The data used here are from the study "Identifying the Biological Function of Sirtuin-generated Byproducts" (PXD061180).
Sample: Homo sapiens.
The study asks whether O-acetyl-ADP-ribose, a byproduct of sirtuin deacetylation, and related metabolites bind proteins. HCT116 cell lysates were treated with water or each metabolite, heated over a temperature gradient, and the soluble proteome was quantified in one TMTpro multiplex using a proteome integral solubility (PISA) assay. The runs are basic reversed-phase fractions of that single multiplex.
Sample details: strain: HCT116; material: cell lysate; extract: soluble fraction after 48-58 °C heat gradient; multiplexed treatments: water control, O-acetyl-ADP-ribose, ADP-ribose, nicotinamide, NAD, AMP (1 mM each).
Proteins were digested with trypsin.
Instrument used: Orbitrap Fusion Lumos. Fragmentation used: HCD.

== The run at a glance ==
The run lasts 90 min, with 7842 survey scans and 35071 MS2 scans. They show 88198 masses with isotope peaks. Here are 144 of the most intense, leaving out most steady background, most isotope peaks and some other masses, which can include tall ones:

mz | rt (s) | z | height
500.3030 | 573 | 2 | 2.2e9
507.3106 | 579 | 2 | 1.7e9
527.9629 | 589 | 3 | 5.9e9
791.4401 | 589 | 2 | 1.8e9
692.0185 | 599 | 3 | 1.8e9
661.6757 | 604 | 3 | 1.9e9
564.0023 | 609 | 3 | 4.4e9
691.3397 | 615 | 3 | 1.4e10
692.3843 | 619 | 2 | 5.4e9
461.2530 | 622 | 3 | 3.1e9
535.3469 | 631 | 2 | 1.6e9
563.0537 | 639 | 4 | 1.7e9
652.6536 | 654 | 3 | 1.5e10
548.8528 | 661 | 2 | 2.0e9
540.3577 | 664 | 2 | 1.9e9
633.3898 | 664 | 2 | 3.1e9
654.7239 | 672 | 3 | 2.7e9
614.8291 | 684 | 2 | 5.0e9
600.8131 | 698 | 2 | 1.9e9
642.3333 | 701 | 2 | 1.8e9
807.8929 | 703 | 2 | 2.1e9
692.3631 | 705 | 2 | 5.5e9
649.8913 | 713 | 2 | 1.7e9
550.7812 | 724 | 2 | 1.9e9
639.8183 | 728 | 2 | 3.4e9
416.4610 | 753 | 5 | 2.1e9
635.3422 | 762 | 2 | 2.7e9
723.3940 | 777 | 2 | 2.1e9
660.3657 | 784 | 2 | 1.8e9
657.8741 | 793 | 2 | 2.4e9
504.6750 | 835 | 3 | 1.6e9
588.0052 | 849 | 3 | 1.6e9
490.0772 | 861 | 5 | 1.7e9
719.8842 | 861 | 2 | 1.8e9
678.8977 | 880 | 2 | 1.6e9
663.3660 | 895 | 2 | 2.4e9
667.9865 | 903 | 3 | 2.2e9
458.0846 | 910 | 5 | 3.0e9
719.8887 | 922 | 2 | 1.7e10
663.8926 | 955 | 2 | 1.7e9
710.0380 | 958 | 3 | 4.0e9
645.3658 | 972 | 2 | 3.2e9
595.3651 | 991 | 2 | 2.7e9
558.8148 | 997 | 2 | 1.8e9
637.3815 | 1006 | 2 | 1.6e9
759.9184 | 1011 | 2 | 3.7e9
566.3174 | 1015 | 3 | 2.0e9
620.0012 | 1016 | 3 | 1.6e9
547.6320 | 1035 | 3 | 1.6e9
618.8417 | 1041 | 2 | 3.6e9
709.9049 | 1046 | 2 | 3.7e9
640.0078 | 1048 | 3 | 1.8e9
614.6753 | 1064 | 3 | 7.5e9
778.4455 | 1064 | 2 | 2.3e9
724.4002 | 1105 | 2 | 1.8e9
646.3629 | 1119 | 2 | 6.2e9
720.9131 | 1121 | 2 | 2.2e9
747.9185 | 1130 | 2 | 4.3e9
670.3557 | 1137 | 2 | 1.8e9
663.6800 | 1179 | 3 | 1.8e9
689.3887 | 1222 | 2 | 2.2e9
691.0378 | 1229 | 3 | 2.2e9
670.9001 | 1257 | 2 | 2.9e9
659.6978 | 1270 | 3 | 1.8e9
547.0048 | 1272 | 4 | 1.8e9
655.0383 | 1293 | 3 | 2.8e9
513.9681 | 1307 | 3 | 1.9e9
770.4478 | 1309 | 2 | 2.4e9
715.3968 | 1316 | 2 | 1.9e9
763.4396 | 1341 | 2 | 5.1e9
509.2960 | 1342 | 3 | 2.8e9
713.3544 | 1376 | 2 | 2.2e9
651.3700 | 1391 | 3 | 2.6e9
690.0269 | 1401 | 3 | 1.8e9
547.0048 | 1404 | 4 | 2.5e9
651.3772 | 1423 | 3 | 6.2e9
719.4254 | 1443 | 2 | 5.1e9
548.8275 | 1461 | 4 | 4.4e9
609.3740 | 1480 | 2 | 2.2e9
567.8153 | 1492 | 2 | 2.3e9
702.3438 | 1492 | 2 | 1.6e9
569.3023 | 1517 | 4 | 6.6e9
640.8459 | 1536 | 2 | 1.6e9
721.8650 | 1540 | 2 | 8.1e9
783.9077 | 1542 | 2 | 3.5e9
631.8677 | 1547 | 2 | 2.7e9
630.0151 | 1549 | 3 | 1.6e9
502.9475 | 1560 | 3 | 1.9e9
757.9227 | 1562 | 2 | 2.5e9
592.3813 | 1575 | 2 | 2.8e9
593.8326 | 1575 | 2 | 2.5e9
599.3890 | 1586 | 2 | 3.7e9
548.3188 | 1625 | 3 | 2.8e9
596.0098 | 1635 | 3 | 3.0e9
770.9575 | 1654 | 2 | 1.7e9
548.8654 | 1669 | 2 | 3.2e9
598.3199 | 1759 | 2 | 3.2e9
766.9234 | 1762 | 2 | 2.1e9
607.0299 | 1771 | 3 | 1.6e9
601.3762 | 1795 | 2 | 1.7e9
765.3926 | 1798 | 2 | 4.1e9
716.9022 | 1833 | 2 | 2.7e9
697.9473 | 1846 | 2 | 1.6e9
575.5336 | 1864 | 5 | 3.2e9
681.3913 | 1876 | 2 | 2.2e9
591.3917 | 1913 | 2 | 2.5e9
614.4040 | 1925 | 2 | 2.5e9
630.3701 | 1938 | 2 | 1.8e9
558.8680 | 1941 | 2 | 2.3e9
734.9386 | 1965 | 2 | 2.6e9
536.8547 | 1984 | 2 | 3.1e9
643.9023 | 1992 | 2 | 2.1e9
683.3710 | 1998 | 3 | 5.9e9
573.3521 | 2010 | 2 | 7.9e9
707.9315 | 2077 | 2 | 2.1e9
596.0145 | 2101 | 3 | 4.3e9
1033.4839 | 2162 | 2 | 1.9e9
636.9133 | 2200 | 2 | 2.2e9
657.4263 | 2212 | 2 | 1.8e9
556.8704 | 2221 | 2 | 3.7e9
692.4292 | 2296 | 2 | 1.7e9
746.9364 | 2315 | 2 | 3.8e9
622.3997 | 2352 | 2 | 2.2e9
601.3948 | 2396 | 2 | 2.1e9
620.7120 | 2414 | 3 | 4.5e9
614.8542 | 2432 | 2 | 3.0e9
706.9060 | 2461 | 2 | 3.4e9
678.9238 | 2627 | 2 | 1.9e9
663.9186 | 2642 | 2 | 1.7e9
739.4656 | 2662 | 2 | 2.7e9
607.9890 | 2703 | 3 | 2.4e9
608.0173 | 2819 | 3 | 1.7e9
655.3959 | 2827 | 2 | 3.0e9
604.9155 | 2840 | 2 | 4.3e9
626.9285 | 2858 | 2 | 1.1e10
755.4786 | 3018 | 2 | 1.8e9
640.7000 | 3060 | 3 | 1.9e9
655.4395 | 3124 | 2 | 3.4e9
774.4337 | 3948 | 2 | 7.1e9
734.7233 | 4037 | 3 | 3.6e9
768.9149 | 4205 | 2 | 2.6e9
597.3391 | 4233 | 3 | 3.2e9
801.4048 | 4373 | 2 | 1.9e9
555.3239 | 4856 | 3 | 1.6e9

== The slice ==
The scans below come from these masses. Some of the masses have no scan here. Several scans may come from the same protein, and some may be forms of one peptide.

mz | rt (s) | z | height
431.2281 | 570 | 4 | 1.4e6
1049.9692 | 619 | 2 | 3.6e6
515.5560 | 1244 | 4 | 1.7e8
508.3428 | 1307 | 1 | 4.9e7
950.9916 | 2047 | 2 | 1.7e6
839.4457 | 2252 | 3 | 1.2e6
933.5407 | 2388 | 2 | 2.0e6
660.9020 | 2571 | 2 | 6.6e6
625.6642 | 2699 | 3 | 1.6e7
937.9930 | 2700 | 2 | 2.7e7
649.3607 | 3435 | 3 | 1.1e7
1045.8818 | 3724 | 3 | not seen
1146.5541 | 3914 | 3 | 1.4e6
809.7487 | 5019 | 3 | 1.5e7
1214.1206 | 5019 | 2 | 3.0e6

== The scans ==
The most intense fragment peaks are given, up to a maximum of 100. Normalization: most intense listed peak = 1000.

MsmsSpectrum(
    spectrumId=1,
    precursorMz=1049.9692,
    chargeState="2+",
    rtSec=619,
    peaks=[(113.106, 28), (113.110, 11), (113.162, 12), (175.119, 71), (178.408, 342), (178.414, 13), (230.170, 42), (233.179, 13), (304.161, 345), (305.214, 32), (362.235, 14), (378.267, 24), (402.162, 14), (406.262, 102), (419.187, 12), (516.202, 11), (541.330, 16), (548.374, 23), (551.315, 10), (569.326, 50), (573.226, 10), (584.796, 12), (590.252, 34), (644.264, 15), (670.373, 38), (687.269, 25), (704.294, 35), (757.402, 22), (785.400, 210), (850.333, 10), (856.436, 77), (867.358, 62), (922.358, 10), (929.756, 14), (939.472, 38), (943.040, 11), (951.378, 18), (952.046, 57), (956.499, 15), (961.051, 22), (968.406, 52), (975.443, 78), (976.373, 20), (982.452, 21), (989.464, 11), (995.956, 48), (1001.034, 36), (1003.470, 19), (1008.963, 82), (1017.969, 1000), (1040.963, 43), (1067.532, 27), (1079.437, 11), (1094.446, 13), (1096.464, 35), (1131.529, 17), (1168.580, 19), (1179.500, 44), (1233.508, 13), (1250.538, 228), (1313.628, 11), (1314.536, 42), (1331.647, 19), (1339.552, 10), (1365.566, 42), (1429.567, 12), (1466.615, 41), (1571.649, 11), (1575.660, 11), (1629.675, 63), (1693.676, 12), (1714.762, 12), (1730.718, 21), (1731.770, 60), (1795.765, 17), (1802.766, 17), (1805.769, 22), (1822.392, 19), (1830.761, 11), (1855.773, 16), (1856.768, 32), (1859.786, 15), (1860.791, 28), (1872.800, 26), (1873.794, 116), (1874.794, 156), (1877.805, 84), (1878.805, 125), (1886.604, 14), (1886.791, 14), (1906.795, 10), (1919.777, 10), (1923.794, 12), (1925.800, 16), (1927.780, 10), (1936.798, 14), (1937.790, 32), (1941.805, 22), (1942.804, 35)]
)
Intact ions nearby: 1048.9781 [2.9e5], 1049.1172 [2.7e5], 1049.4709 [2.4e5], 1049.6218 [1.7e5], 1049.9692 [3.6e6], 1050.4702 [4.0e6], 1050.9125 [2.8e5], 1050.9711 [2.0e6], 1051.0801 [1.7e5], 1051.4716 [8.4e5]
Fragment matches: 1017.969 (precursor-CH4SO^2), 304.161 (y2), 1250.538 (y11-CH4SO), 785.400 (b4), 406.262 (b1), 856.436 (b5), 175.119 (y1), 1629.675 (y14-CH4SO), 867.358 (y7), 1731.770 (b13-CH4SO), 968.406 (y8), 569.326 (b2), 1179.500 (y10-CH4SO), 1040.963 (precursor-H2O^2), 1365.566 (y12-CH4SO), 1314.536 (y11), 1466.615 (y13-CH4SO), 939.472 (b6-CH4SO), 670.373 (b3), 1096.464 (y9), 704.294 (y6), 590.252 (y5), 305.214 (whole tag), 1067.532 (b7-CH4SO), 687.269 (y6-NH3), 378.267 (a1), 757.402 (a4), 1003.470 (b6), 1168.580 (b8-CH4SO), 1331.647 (b9-CH4SO), 951.378 (y8-NH3), 1795.765 (b13), 1131.529 (b7), 541.330 (a2), 402.162 (y3-NH3), 1693.676 (y14), 1429.567 (y12), 419.187 (y3), 516.202 (y4-NH3), 1079.437 (y9-NH3), 850.333 (y7-NH3), 1906.795 (b14-H2O), 551.315 (b2-H2O), 573.226 (y5-NH3)
Peptide matches:
1. (+304.21)-TYTDAM(+15.99)QTYNGNDER [near certain, 99%]
Protein: Tetraspanin-7 (TSPAN7, P41732)

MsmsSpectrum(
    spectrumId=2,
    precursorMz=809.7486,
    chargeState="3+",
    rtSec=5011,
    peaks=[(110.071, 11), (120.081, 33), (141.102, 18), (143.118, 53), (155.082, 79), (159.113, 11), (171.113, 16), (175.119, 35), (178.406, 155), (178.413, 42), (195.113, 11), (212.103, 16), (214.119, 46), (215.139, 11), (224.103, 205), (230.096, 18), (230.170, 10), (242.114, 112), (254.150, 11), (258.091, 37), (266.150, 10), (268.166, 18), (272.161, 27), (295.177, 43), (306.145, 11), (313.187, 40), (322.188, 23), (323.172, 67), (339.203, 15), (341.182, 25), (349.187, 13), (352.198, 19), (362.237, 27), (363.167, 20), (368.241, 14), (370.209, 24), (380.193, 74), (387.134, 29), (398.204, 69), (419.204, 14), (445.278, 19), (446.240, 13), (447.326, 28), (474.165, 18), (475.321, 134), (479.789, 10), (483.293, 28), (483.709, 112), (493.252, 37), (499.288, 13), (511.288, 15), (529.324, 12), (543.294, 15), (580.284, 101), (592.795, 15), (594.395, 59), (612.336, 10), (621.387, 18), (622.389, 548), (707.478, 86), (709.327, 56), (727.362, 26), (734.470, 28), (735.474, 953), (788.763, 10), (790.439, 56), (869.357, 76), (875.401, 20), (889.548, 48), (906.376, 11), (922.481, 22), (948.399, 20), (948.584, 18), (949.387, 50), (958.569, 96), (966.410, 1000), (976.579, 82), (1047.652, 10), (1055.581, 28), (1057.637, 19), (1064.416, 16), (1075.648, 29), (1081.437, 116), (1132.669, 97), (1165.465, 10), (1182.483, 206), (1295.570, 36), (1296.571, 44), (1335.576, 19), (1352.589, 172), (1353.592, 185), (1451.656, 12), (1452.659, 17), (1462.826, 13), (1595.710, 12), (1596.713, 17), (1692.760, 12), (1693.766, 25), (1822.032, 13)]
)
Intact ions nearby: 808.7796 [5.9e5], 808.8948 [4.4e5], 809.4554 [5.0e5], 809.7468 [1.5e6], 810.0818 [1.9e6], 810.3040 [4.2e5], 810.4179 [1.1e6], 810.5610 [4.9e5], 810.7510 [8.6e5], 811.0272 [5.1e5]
Fragment matches: 966.410 (y8), 735.474 (b4), 622.389 (b3), 1182.483 (y10), 224.103 (int. PGS-H2O), 1353.592 (y12 iso1), 1352.589 (y12), 475.321 (b2), 1081.437 (y9), 242.114 (int. PGS), 483.709 (y8^2), 580.284 (y5), 1132.669 (b9), 958.569 (b7-H2O), 707.478 (a4), 976.579 (b7), 155.082 (int. PG), 869.357 (y7), 398.204 (int. PGSVG), 594.395 (a3), 709.327 (y6), 143.118 (int. GI-CO), 949.387 (y8-NH3), 889.548 (b6), 1296.571 (y11 iso1), 258.091 (int. PC(+57.02)), 493.252 (y4), 1295.570 (y11), 175.119 (y1), 120.081 (imm F), 1075.648 (b8), 387.134 (int. PC(+57.02)E), 447.326 (a2), 362.237 (b1), 272.161 (int. GIT), 341.182 (int. PGSV), 322.188 (y2), 948.399 (y8-H2O), 1057.637 (b8-H2O), 1335.576 (y12-NH3), 474.165 (int. TDPC(+57.02)), 268.166 (int. LPG), 230.096 (int. PC(+57.02)-CO), 948.584 (a7), 1452.659 (y13 iso1), 1596.713 (y15 iso1), 1064.416 (y9-NH3), 171.113 (int. GI), 511.288 (int. PGSVGI), 419.204 (y3-NH3), 1692.760 (y16), 1451.656 (y13), 1595.710 (y15), 215.139 (int. IT), 254.150 (int. GIT-H2O), 1047.652 (a8), 1165.465 (y10-NH3)
Peptide matches:
1. (+304.21)-GLFLPGSVGITDPC(+57.02)ESGNFR [near certain, 99%]
Protein: Interleukin enhancer-binding factor 2 (ILF2, Q12905)

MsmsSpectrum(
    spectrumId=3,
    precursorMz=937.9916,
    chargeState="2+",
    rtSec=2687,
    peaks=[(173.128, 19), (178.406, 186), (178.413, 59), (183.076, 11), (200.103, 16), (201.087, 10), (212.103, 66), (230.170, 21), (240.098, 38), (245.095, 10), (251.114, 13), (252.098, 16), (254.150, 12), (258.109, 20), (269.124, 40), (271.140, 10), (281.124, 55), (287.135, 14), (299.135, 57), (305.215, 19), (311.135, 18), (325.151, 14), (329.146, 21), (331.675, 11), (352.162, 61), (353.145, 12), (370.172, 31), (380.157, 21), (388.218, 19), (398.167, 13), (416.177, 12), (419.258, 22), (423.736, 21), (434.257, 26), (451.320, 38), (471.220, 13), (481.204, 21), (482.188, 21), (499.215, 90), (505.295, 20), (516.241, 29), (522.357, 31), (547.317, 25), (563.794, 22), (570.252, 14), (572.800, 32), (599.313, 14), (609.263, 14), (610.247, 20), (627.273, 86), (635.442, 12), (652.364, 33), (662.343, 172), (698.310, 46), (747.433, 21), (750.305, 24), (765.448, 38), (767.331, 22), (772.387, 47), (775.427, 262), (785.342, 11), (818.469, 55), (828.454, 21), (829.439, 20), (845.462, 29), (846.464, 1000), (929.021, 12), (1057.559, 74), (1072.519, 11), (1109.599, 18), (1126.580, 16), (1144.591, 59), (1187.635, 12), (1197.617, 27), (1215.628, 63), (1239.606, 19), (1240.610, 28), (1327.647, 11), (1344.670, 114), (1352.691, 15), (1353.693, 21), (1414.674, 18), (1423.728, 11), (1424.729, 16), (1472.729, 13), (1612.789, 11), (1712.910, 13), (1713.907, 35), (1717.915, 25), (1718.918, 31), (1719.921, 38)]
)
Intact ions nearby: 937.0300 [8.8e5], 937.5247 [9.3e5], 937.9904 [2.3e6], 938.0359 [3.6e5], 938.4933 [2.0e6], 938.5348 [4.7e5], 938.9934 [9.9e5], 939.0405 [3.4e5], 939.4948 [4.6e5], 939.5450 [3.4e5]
Fragment matches: 846.464 (b5), 775.427 (b4), 662.343 (b3), 1344.670 (b10), 499.215 (int. PNSAE), 627.273 (int. PNSAEQ), 1057.559 (b7), 212.103 (int. PN), 1215.628 (b9), 1144.591 (b8), 299.135 (int. PNS), 281.124 (int. PNS-H2O), 818.469 (a5), 269.124 (int. QAS-H2O), 240.098 (int. EQ-H2O), 370.172 (int. APNS), 1197.617 (b9-H2O), 547.317 (b2), 419.258 (b1), 329.146 (int. AEQ), 828.454 (b5-H2O), 747.433 (a4), 829.439 (b5-NH3), 258.109 (int. EQ), 305.215 (whole tag), 311.135 (int. AEQ-H2O), 200.103 (int. QA), 1126.580 (b8-H2O), 287.135 (int. QAS), 1472.729 (b11), 1187.635 (a9), 416.177 (int. SAEQ), 1612.789 (b13-H2O), 1327.647 (b10-NH3), 183.076 (int. AE-H2O), 201.087 (int. AE)
Peptide matches:
1. (+304.21)-NQDLAPNSAEQASIL [near certain, 99%]
Protein: Interleukin enhancer-binding factor 2 (ILF2, Q12905)

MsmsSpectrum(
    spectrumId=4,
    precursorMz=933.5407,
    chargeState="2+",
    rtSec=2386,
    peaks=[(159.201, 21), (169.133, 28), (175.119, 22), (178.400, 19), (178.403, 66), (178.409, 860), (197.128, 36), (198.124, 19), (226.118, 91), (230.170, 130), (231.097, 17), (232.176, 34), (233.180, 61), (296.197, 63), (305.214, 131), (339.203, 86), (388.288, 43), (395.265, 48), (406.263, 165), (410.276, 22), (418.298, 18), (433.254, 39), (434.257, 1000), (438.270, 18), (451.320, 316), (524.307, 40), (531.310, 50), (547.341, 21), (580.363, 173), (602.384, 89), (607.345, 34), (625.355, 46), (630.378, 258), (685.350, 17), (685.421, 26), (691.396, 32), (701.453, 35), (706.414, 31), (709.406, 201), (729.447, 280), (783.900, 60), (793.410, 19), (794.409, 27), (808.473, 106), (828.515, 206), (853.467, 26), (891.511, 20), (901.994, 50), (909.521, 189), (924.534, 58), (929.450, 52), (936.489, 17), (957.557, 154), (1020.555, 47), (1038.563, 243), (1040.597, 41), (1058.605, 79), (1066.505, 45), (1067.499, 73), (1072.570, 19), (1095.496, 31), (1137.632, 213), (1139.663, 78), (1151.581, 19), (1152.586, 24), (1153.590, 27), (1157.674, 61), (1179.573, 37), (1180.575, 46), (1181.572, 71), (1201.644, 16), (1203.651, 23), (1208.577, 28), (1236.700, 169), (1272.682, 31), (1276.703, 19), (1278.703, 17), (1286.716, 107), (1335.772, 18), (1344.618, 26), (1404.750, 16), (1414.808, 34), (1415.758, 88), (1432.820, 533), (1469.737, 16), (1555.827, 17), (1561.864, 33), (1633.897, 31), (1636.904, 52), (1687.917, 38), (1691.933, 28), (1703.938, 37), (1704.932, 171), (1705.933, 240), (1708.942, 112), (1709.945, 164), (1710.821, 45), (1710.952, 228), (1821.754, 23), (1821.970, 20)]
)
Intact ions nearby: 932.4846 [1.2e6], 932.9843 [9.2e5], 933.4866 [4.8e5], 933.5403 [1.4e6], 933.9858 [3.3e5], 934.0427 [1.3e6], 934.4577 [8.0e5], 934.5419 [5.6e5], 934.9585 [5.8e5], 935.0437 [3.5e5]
Fragment matches: 434.257 (b1), 1432.820 (y10), 451.320 (y1), 729.447 (b4), 630.378 (b3), 1038.563 (y6), 1137.632 (y7), 828.515 (b5), 709.406 (y3), 909.521 (y5), 580.363 (y2), 1236.700 (y8), 406.263 (a1), 957.557 (b6), 305.214 (whole tag), 1286.716 (b9), 808.473 (y4), 602.384 (a3), 1415.758 (b10), 1058.605 (b7), 1139.663 (b8-H2O), 296.197 (int. PVV), 1157.674 (b8), 924.534 (precursor-H2O^2), 531.310 (b2), 395.265 (int. PVVV), 1020.555 (y6-H2O), 625.355 (int. PVVVET), 1040.597 (b7-H2O), 524.307 (int. PVVVE), 197.128 (int. PV), 701.453 (a4), 1414.808 (y10-H2O), 691.396 (y3-H2O), 169.133 (int. PV-CO), 891.511 (y5-H2O), 1335.772 (y9), 231.097 (int. ET)
Peptide matches:
1. (+304.21)-EPVVVETVEEK(+304.21) [near certain, 99%]
Protein: Large ribosomal subunit protein mL50 (MRPL50, Q8N5N7)

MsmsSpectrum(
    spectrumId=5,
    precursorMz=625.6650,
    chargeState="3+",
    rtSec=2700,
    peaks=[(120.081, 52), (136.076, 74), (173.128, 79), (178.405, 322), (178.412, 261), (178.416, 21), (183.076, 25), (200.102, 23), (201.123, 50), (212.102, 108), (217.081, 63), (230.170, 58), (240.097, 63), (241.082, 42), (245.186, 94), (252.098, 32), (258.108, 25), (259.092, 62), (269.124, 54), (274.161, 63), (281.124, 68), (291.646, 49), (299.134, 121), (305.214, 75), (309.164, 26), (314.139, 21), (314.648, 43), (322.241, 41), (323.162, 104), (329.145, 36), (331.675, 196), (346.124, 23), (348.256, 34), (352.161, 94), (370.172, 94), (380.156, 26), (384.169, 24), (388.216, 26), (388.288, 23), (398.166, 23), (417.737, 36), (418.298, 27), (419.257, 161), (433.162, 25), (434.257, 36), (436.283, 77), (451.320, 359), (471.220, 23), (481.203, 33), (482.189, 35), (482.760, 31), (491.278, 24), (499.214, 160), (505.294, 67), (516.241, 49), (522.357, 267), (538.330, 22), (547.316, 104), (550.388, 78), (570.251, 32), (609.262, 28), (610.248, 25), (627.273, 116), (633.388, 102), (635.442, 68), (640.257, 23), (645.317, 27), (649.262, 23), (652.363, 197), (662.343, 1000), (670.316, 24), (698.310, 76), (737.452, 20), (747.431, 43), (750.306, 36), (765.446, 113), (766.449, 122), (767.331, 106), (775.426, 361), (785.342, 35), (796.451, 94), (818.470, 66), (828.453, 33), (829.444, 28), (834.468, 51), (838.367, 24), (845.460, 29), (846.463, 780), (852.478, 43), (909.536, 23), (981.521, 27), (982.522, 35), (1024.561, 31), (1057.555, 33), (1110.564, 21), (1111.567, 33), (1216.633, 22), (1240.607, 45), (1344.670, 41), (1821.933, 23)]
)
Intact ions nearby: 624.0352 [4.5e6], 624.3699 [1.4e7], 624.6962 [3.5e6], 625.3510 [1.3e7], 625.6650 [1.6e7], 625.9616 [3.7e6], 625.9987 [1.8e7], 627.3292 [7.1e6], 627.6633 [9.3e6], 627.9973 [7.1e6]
The same neutral mass as scan 3, at another charge and at about the same time. Shared peaks include scan 3's b1, b2, b3, b4, b5, b7 and b10.
Fragment matches: 662.343 (b3), 846.463 (b5), 775.426 (b4), 419.257 (b1), 499.214 (int. PNSAE), 299.134 (int. PNS), 627.273 (int. PNSAEQ), 547.316 (b2), 245.186 (y2), 370.172 (int. APNS), 305.214 (whole tag), 281.124 (int. PNS-H2O), 818.470 (a5), 747.431 (a4), 1344.670 (b10), 329.145 (int. AEQ), 1057.555 (b7), 828.453 (b5-H2O), 829.444 (b5-NH3), 645.317 (b3-NH3)
Peptide matches:
1. (+304.21)-NQDLAPNSAEQASIL [near certain, 99%]
Protein: Interleukin enhancer-binding factor 2 (ILF2, Q12905)

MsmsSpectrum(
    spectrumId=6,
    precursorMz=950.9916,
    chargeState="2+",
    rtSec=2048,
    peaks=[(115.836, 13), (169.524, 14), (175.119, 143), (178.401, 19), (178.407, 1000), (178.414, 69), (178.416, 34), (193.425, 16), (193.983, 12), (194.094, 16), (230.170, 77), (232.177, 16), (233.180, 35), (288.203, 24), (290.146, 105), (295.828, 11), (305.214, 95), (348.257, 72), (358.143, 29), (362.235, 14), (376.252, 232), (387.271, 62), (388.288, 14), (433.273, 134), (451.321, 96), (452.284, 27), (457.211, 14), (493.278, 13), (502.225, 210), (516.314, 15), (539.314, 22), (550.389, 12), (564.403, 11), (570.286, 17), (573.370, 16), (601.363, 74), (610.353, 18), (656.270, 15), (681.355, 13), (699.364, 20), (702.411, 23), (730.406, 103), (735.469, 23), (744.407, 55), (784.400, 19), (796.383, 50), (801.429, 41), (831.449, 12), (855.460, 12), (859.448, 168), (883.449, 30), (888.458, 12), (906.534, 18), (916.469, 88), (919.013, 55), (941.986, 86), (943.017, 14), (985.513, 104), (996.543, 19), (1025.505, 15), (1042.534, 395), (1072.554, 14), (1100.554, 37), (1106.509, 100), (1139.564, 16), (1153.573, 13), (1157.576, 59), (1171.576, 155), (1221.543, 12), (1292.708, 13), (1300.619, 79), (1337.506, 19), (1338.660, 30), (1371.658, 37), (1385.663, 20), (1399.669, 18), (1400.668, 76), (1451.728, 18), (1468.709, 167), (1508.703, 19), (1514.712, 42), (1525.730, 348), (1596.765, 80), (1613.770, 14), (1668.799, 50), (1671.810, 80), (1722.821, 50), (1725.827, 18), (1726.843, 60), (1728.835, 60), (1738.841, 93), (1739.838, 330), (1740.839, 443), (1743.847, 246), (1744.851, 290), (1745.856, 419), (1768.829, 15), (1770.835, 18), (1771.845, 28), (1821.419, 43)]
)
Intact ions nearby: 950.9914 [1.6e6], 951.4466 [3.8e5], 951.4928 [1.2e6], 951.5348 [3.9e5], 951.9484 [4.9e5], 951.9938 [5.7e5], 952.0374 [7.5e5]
Fragment matches: 1042.534 (y10), 1525.730 (y15), 376.252 (b1), 859.448 (b6), 1468.709 (y14), 1171.576 (y11), 175.119 (y1), 433.273 (b2), 985.513 (y9), 730.406 (b5), 305.214 (whole tag), 916.469 (b7), 941.986 (precursor-H2O^2), 1300.619 (y12), 601.363 (b4), 348.257 (a1), 387.271 (y3), 1157.576 (b10), 744.407 (y6), 1514.712 (b13), 801.429 (y7), 1100.554 (b9), 1371.658 (y13), 358.143 (int. PME), 288.203 (y2), 702.411 (a5), 1385.663 (b12), 784.400 (y7-NH3), 1508.703 (y15-NH3), 1139.564 (b10-H2O), 573.370 (a4), 516.314 (y4), 1025.505 (y10-NH3), 1072.554 (a9), 457.211 (int. PMEV), 1613.770 (b14), 1153.573 (y11-H2O), 888.458 (y8), 831.449 (a6)
Peptide matches:
1. (+304.21)-AGPAEEGPSGPMEVLR [near certain, 99%]
Protein: Protein FAM83H (FAM83H, Q6ZRV2)

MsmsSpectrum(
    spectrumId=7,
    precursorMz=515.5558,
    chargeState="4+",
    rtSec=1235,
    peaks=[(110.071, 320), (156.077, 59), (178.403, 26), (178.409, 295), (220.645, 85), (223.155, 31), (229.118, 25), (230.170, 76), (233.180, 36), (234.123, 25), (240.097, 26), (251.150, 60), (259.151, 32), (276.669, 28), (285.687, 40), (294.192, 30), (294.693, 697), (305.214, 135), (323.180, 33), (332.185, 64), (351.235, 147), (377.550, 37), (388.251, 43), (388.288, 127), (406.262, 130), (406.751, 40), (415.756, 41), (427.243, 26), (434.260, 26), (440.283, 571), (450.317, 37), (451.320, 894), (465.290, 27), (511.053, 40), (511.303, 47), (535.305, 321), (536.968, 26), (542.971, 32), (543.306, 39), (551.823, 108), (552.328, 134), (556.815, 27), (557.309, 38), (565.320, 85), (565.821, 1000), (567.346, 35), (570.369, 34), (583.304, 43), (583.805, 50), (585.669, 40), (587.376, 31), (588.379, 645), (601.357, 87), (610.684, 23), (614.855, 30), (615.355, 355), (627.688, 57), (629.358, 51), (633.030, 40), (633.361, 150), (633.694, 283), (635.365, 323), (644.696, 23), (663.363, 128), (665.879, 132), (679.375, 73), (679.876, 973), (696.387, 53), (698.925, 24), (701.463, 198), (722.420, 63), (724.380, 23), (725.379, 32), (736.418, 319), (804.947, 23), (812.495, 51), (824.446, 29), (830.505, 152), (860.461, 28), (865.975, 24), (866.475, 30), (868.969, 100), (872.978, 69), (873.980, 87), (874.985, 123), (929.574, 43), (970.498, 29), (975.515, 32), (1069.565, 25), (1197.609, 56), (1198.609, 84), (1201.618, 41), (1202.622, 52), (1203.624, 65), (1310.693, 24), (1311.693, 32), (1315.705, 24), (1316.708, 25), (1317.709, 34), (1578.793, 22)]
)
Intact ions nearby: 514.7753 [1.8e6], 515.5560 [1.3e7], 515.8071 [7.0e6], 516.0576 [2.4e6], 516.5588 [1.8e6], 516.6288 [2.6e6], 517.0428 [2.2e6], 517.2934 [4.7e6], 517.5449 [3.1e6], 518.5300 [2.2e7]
Fragment matches: 679.876 (b6^2), 451.320 (y1), 294.693 (y2^2), 588.379 (y2), 615.355 (b5^2), 535.305 (b2), 110.071 (imm H), 736.418 (b7^2), 701.463 (y3), 830.505 (y4), 351.235 (y3^2), 305.214 (whole tag), 406.262 (b1), 251.150 (int. LH), 812.495 (y4-H2O), 511.303 (precursor-NH3^4), 415.756 (y4^2), 406.751 (y4-H2O^2), 511.053 (precursor-H2O^4), 570.369 (y2-H2O), 223.155 (int. LH-CO), 824.446 (int. EDK(+304.21)F), 536.968 (b8^3), 804.947 (b8^2)
Peptide matches:
1. (+304.21)-TEDK(+304.21)FELHK(+304.21) [likely, 70%]
2. (+304.21)-TEDK(+304.21)EFLHK(+304.21) [long shot, 5%]
The order of two neighbouring residues is in doubt.

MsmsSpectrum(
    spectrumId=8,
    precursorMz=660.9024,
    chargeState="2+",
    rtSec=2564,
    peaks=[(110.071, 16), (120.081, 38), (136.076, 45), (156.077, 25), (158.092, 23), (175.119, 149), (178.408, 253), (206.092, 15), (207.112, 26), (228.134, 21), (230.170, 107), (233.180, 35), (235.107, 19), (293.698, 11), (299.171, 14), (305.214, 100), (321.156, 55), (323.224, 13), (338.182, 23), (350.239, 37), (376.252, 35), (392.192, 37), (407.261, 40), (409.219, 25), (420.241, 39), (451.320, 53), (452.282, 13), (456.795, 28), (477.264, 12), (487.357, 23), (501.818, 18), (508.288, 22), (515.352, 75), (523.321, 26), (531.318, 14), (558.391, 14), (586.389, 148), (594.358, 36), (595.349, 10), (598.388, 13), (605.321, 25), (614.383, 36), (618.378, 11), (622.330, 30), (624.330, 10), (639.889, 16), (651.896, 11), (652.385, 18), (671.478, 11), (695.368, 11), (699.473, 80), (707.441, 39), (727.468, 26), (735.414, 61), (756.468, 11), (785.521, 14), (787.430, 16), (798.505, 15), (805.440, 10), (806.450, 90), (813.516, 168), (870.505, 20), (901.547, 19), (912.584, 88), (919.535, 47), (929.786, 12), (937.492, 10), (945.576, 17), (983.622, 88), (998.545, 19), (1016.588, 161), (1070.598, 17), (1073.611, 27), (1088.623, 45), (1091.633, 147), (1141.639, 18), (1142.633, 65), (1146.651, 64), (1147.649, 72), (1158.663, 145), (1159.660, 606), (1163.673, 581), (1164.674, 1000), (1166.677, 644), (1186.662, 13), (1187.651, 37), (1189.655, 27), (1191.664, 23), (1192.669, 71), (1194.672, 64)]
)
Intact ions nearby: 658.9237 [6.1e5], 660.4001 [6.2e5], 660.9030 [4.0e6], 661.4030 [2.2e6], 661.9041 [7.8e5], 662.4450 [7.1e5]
Fragment matches: 813.516 (b5), 175.119 (y1), 586.389 (b3), 305.214 (whole tag), 806.450 (y7), 983.622 (b7), 912.584 (b6), 699.473 (b4), 515.352 (b2), 735.414 (y6), 321.156 (y2-NH3), 919.535 (y8), 136.076 (imm Y), 392.192 (y3-NH3), 622.330 (y5), 409.219 (y3), 338.182 (y2), 487.357 (a2), 158.092 (y1-NH3), 508.288 (y4), 652.385 (precursor-NH3^2), 558.391 (a3), 785.521 (a5), 299.171 (int. ALN), 671.478 (a4), 651.896 (precursor-H2O^2)
Peptide matches:
1. (+304.21)-PLALNVAYR [near certain, 99%]
Protein: Interleukin enhancer-binding factor 2 (ILF2, Q12905)

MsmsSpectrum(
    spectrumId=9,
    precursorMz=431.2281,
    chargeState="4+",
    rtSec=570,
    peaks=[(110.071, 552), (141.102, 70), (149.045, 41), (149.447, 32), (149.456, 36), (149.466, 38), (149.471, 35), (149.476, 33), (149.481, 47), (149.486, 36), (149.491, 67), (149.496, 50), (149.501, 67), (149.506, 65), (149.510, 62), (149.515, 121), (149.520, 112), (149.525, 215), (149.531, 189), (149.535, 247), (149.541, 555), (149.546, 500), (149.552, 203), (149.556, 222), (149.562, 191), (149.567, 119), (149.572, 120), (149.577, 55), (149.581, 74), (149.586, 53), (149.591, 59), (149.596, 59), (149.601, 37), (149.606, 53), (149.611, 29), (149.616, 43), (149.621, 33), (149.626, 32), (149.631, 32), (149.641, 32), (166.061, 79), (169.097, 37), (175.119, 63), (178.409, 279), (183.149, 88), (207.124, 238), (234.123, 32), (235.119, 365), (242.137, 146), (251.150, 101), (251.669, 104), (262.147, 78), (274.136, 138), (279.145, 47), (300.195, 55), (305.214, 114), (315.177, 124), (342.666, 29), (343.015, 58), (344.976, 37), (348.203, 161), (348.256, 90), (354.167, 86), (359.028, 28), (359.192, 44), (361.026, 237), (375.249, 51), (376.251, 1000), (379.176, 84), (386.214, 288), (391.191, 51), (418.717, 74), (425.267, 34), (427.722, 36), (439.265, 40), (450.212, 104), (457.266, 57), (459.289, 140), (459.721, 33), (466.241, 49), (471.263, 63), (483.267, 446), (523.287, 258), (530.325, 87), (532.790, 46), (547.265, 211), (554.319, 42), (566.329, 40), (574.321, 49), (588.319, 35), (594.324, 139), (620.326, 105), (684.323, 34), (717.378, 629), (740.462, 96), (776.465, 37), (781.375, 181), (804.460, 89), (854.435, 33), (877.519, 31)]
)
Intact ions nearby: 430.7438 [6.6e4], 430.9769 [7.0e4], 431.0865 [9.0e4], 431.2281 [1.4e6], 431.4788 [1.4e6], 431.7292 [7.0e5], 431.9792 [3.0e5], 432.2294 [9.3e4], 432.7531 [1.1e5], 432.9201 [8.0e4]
Fragment matches: 376.251 (b1), 717.378 (y7-CH4SO), 110.071 (imm H), 483.267 (y5-CH4SO), 386.214 (y4-CH4SO), 523.287 (b2), 547.265 (y5), 781.375 (y7), 348.203 (int. PLH), 242.137 (y5-CH4SO^2), 459.289 (b2-CH4SO), 594.324 (b3), 274.136 (y5^2), 315.177 (y3-CH4SO), 305.214 (whole tag), 620.326 (y6-CH4SO), 450.212 (y4), 740.462 (b5-CH4SO), 348.256 (a1), 804.460 (b5), 530.325 (b3-CH4SO), 379.176 (y3), 175.119 (y1), 471.263 (b6^2), 391.191 (y7^2), 359.192 (y7-CH4SO^2), 566.329 (a3), 776.465 (a5), 427.722 (y8-CH4SO^2), 588.319 (b8^2), 684.323 (y6), 459.721 (y8^2), 854.435 (y8-CH4SO), 877.519 (b6-CH4SO), 342.666 (y6^2)
Peptide matches:
1. (+304.21)-AM(+15.99)APLHPHPAGM(+15.99)R [near certain, 99%]
Protein: Polymerase delta-interacting protein 3 (POLDIP3, Q9BY77)

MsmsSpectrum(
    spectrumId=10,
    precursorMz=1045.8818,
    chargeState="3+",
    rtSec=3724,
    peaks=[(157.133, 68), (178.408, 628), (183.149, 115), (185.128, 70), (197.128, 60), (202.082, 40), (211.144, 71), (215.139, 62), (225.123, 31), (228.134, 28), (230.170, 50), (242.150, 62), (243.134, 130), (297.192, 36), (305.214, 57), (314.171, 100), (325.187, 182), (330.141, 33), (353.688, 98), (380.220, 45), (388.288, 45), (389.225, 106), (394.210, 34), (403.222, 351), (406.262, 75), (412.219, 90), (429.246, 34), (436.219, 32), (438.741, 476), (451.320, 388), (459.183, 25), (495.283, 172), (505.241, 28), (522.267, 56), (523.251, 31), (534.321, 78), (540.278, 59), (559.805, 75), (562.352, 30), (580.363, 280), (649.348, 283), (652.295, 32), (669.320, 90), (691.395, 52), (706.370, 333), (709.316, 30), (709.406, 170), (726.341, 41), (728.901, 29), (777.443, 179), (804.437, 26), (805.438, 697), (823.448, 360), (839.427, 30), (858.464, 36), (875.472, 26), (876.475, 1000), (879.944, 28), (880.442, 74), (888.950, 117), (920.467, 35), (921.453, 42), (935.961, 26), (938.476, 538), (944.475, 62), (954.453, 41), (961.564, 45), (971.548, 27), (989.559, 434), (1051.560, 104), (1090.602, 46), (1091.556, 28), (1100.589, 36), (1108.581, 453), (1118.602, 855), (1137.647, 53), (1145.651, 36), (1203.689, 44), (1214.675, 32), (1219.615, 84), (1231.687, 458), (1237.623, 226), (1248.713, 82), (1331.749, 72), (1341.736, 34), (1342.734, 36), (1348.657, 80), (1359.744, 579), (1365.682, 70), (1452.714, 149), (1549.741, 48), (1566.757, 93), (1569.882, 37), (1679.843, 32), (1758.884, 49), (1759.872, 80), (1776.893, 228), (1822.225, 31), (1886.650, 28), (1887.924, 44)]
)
Fragment matches: 876.475 (b6), 1118.602 (b8), 805.438 (b5), 1359.744 (b10), 938.476 (y5), 1231.687 (b9), 1108.581 (y7), 989.559 (b7), 451.320 (y1), 823.448 (y4), 403.222 (y4-H2O^2), 706.370 (b4), 649.348 (b3), 580.363 (y2), 1776.893 (y13), 1237.623 (y8), 325.187 (int. PLN), 777.443 (a5), 709.406 (y3), 1452.714 (y10), 243.134 (int. LE), 888.950 (y13^2), 183.149 (int. PL-CO), 1051.560 (y6), 314.171 (int. ALE), 1566.757 (y11), 669.320 (int. PLNSQE), 412.219 (int. PLNS), 1219.615 (y8-H2O), 1348.657 (y9-NH3), 1759.872 (y13-NH3), 534.321 (b2), 406.262 (b1), 880.442 (y13-NH3^2), 1331.749 (a10), 211.144 (int. PL), 1365.682 (y9), 185.128 (int. AL), 157.133 (int. AL-CO), 242.150 (int. IQ), 944.475 (y14-NH3^2), 215.139 (int. LE-CO), 540.278 (int. PLNSQ), 305.214 (whole tag), 691.395 (y3-H2O), 1758.884 (y13-H2O), 1549.741 (y11-NH3), 1090.602 (a8), 961.564 (a7), 1203.689 (a9), 1887.924 (y14-NH3), 921.453 (y5-NH3), 202.082 (int. NS), 1569.882 (b12), 1342.734 (b10-H2O iso1), 858.464 (b6-H2O), 1100.589 (b8-H2O), 920.467 (y5-H2O), 1341.736 (b10-H2O), 330.141 (int. NSQ), 1679.843 (y12), 225.123 (int. LE-H2O), 562.352 (y2-H2O), 228.134 (int. LN), 1091.556 (y7-NH3), 879.944 (y13-H2O^2), 971.548 (b7-H2O), 459.183 (int. NSQE)
Peptide matches:
1. (+304.21)-TQDGVALEIQPLNSQEGIDNEEK(+304.21) [near certain, 99%]
Protein: Plasma membrane calcium-transporting ATPase 4 (ATP2B4, P23634)

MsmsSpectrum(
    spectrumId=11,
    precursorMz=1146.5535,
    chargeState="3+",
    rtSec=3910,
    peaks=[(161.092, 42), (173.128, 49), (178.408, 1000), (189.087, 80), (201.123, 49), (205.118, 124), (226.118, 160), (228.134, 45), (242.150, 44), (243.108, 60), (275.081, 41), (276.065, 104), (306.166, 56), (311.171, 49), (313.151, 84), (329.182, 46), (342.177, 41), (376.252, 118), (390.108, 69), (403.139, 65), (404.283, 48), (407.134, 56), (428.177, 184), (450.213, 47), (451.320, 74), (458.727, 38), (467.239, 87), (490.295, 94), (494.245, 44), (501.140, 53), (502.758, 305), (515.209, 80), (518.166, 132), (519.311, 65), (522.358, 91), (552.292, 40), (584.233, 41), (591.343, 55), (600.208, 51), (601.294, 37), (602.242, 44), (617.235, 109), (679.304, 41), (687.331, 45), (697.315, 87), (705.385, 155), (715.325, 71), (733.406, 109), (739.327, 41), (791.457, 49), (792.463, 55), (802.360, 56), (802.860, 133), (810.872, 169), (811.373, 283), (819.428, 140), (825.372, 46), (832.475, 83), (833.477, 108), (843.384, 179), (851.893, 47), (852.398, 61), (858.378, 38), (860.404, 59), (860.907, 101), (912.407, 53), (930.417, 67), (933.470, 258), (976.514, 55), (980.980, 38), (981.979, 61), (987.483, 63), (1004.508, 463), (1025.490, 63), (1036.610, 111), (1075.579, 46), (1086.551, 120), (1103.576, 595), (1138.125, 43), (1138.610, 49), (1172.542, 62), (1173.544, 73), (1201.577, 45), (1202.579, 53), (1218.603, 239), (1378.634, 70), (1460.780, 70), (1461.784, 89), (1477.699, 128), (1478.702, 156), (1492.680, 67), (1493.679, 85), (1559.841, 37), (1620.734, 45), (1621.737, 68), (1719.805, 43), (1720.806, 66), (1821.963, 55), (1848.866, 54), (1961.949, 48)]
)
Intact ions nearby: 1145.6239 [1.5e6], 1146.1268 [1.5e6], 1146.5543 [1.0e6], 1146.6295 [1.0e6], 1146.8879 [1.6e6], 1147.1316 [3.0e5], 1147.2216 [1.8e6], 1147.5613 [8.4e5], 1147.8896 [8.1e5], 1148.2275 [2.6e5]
Fragment matches: 1103.576 (b8), 1004.508 (b7), 933.470 (b6), 1218.603 (b9), 428.177 (int. PQSD), 1478.702 (y14 iso1), 705.385 (b4), 819.428 (b5), 518.166 (int. DC(+57.02)NQ), 1477.699 (y14), 205.118 (y2), 1086.551 (b8-NH3), 376.252 (b1), 490.295 (b2), 1493.679 (b11 iso1), 313.151 (int. PQS), 515.209 (int. PQSDS), 1378.634 (b10), 390.108 (int. DC(+57.02)N), 1621.737 (b12 iso1), 1492.680 (b11), 1720.806 (b13 iso1), 403.139 (int. C(+57.02)NQ), 987.483 (b7-NH3), 306.166 (y3), 976.514 (a7), 591.343 (b3), 1202.579 (b9-NH3 iso1), 311.171 (int. SLQ-H2O), 329.182 (int. SLQ), 1075.579 (a8), 1201.577 (b9-NH3), 1620.734 (b12), 602.242 (int. PQSDSS), 1719.805 (b13), 342.177 (int. NQV)
Peptide matches:
1. (+304.21)-ANTNNNAVDC(+57.02)NQVQLPQSDSSLQSLETSV [near certain, 99%]
Protein: Plasma membrane calcium-transporting ATPase 4 (ATP2B4, P23634)

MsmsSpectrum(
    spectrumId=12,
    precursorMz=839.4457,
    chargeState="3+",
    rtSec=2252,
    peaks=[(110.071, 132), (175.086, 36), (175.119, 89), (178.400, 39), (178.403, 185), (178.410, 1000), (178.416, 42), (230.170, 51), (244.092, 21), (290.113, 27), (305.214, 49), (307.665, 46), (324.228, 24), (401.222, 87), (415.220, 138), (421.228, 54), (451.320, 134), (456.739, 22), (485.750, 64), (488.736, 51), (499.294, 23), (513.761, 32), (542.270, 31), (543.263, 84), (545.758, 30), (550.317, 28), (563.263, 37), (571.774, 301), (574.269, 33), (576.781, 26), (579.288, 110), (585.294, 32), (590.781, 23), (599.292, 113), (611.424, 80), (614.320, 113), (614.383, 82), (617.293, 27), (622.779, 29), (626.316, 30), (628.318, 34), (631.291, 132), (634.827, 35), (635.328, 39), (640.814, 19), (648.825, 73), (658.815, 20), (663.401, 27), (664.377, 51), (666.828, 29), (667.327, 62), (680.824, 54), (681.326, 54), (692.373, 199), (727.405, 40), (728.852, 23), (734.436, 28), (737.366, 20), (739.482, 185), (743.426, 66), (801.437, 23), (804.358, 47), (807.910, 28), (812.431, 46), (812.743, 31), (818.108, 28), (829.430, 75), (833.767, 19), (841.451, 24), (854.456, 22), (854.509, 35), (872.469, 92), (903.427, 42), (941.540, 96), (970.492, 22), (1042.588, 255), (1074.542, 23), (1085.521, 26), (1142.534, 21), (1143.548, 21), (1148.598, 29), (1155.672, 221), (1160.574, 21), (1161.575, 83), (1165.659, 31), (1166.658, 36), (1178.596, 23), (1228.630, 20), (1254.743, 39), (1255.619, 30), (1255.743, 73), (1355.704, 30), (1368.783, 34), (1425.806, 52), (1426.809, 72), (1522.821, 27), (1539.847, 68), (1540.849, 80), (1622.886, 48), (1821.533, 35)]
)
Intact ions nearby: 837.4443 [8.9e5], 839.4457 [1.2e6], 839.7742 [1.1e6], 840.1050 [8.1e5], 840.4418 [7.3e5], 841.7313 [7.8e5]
Fragment matches: 1042.588 (y9), 1155.672 (y10), 692.373 (b3), 739.482 (y6), 415.220 (b4^2), 631.291 (b8^2), 110.071 (imm H), 579.288 (b2), 941.540 (y8), 175.119 (y1), 611.424 (y5), 1540.849 (y14 iso1), 829.430 (b4), 1255.743 (y11 iso1), 1426.809 (y13 iso1), 1539.847 (y14), 681.326 (b9^2 iso1), 680.824 (b9^2), 1425.806 (y13), 664.377 (a3), 488.736 (b5^2), 305.214 (whole tag), 1622.886 (y15-CH4SO), 1254.743 (y11), 854.509 (y7), 1368.783 (y12), 574.269 (b7^2), 545.758 (b6^2), 622.779 (b8-NH3^2), 1522.821 (y14-NH3), 324.228 (int. PIL), 801.437 (a4), 728.852 (b10-NH3^2), 737.366 (b10^2)
Peptide matches:
1. (+304.21)-C(+57.02)NLHM(+15.99)NGNVITSDQPILLR at M+1 [near certain, 99%]
Protein: Polymerase delta-interacting protein 3 (POLDIP3, Q9BY77)

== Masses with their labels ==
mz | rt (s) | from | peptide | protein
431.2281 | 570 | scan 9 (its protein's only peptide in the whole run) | (+304.21)-AM(+15.99)APLHPHPAGM(+15.99)R | POLDIP3 (rests on one peptide)
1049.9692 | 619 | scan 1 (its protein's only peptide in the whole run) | (+304.21)-TYTDAM(+15.99)QTYNGNDER | TSPAN7 (rests on one peptide)
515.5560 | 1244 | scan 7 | (+304.21)-TEDK(+304.21)FELHK(+304.21) (uncertain) | -
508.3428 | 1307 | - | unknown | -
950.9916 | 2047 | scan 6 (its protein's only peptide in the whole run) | (+304.21)-AGPAEEGPSGPMEVLR | FAM83H (rests on one peptide)
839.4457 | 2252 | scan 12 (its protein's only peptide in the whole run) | (+304.21)-C(+57.02)NLHM(+15.99)NGNVITSDQPILLR at M+1 | POLDIP3 (rests on one peptide)
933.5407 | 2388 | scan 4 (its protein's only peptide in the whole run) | (+304.21)-EPVVVETVEEK(+304.21) | MRPL50 (rests on one peptide)
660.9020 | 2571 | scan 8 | (+304.21)-PLALNVAYR | ILF2
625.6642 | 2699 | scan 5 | (+304.21)-NQDLAPNSAEQASIL | ILF2
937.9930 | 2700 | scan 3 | (+304.21)-NQDLAPNSAEQASIL | ILF2
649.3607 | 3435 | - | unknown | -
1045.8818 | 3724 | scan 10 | (+304.21)-TQDGVALEIQPLNSQEGIDNEEK(+304.21) | ATP2B4
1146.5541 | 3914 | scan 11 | (+304.21)-ANTNNNAVDC(+57.02)NQVQLPQSDSSLQSLETSV | ATP2B4
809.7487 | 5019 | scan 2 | (+304.21)-GLFLPGSVGITDPC(+57.02)ESGNFR | ILF2
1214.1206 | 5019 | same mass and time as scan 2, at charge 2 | (+304.21)-GLFLPGSVGITDPC(+57.02)ESGNFR | ILF2

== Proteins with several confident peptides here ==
- Scans 2, 3, 5 and 8: 3 peptides of Interleukin enhancer-binding factor 2 (ILF2, Q12905). These scans cover residues 61-75, 261-269 and 278-297 of its 390 residues.
- Scans 9 and 12: 2 peptides of Polymerase delta-interacting protein 3 (POLDIP3, Q9BY77). These scans cover residues 156-168 and 346-364 of its 421 residues.
- Scans 10 and 11: 2 peptides of Plasma membrane calcium-transporting ATPase 4 (ATP2B4, P23634). These scans cover residues 315-337 and 1213-1241 of its 1241 residues.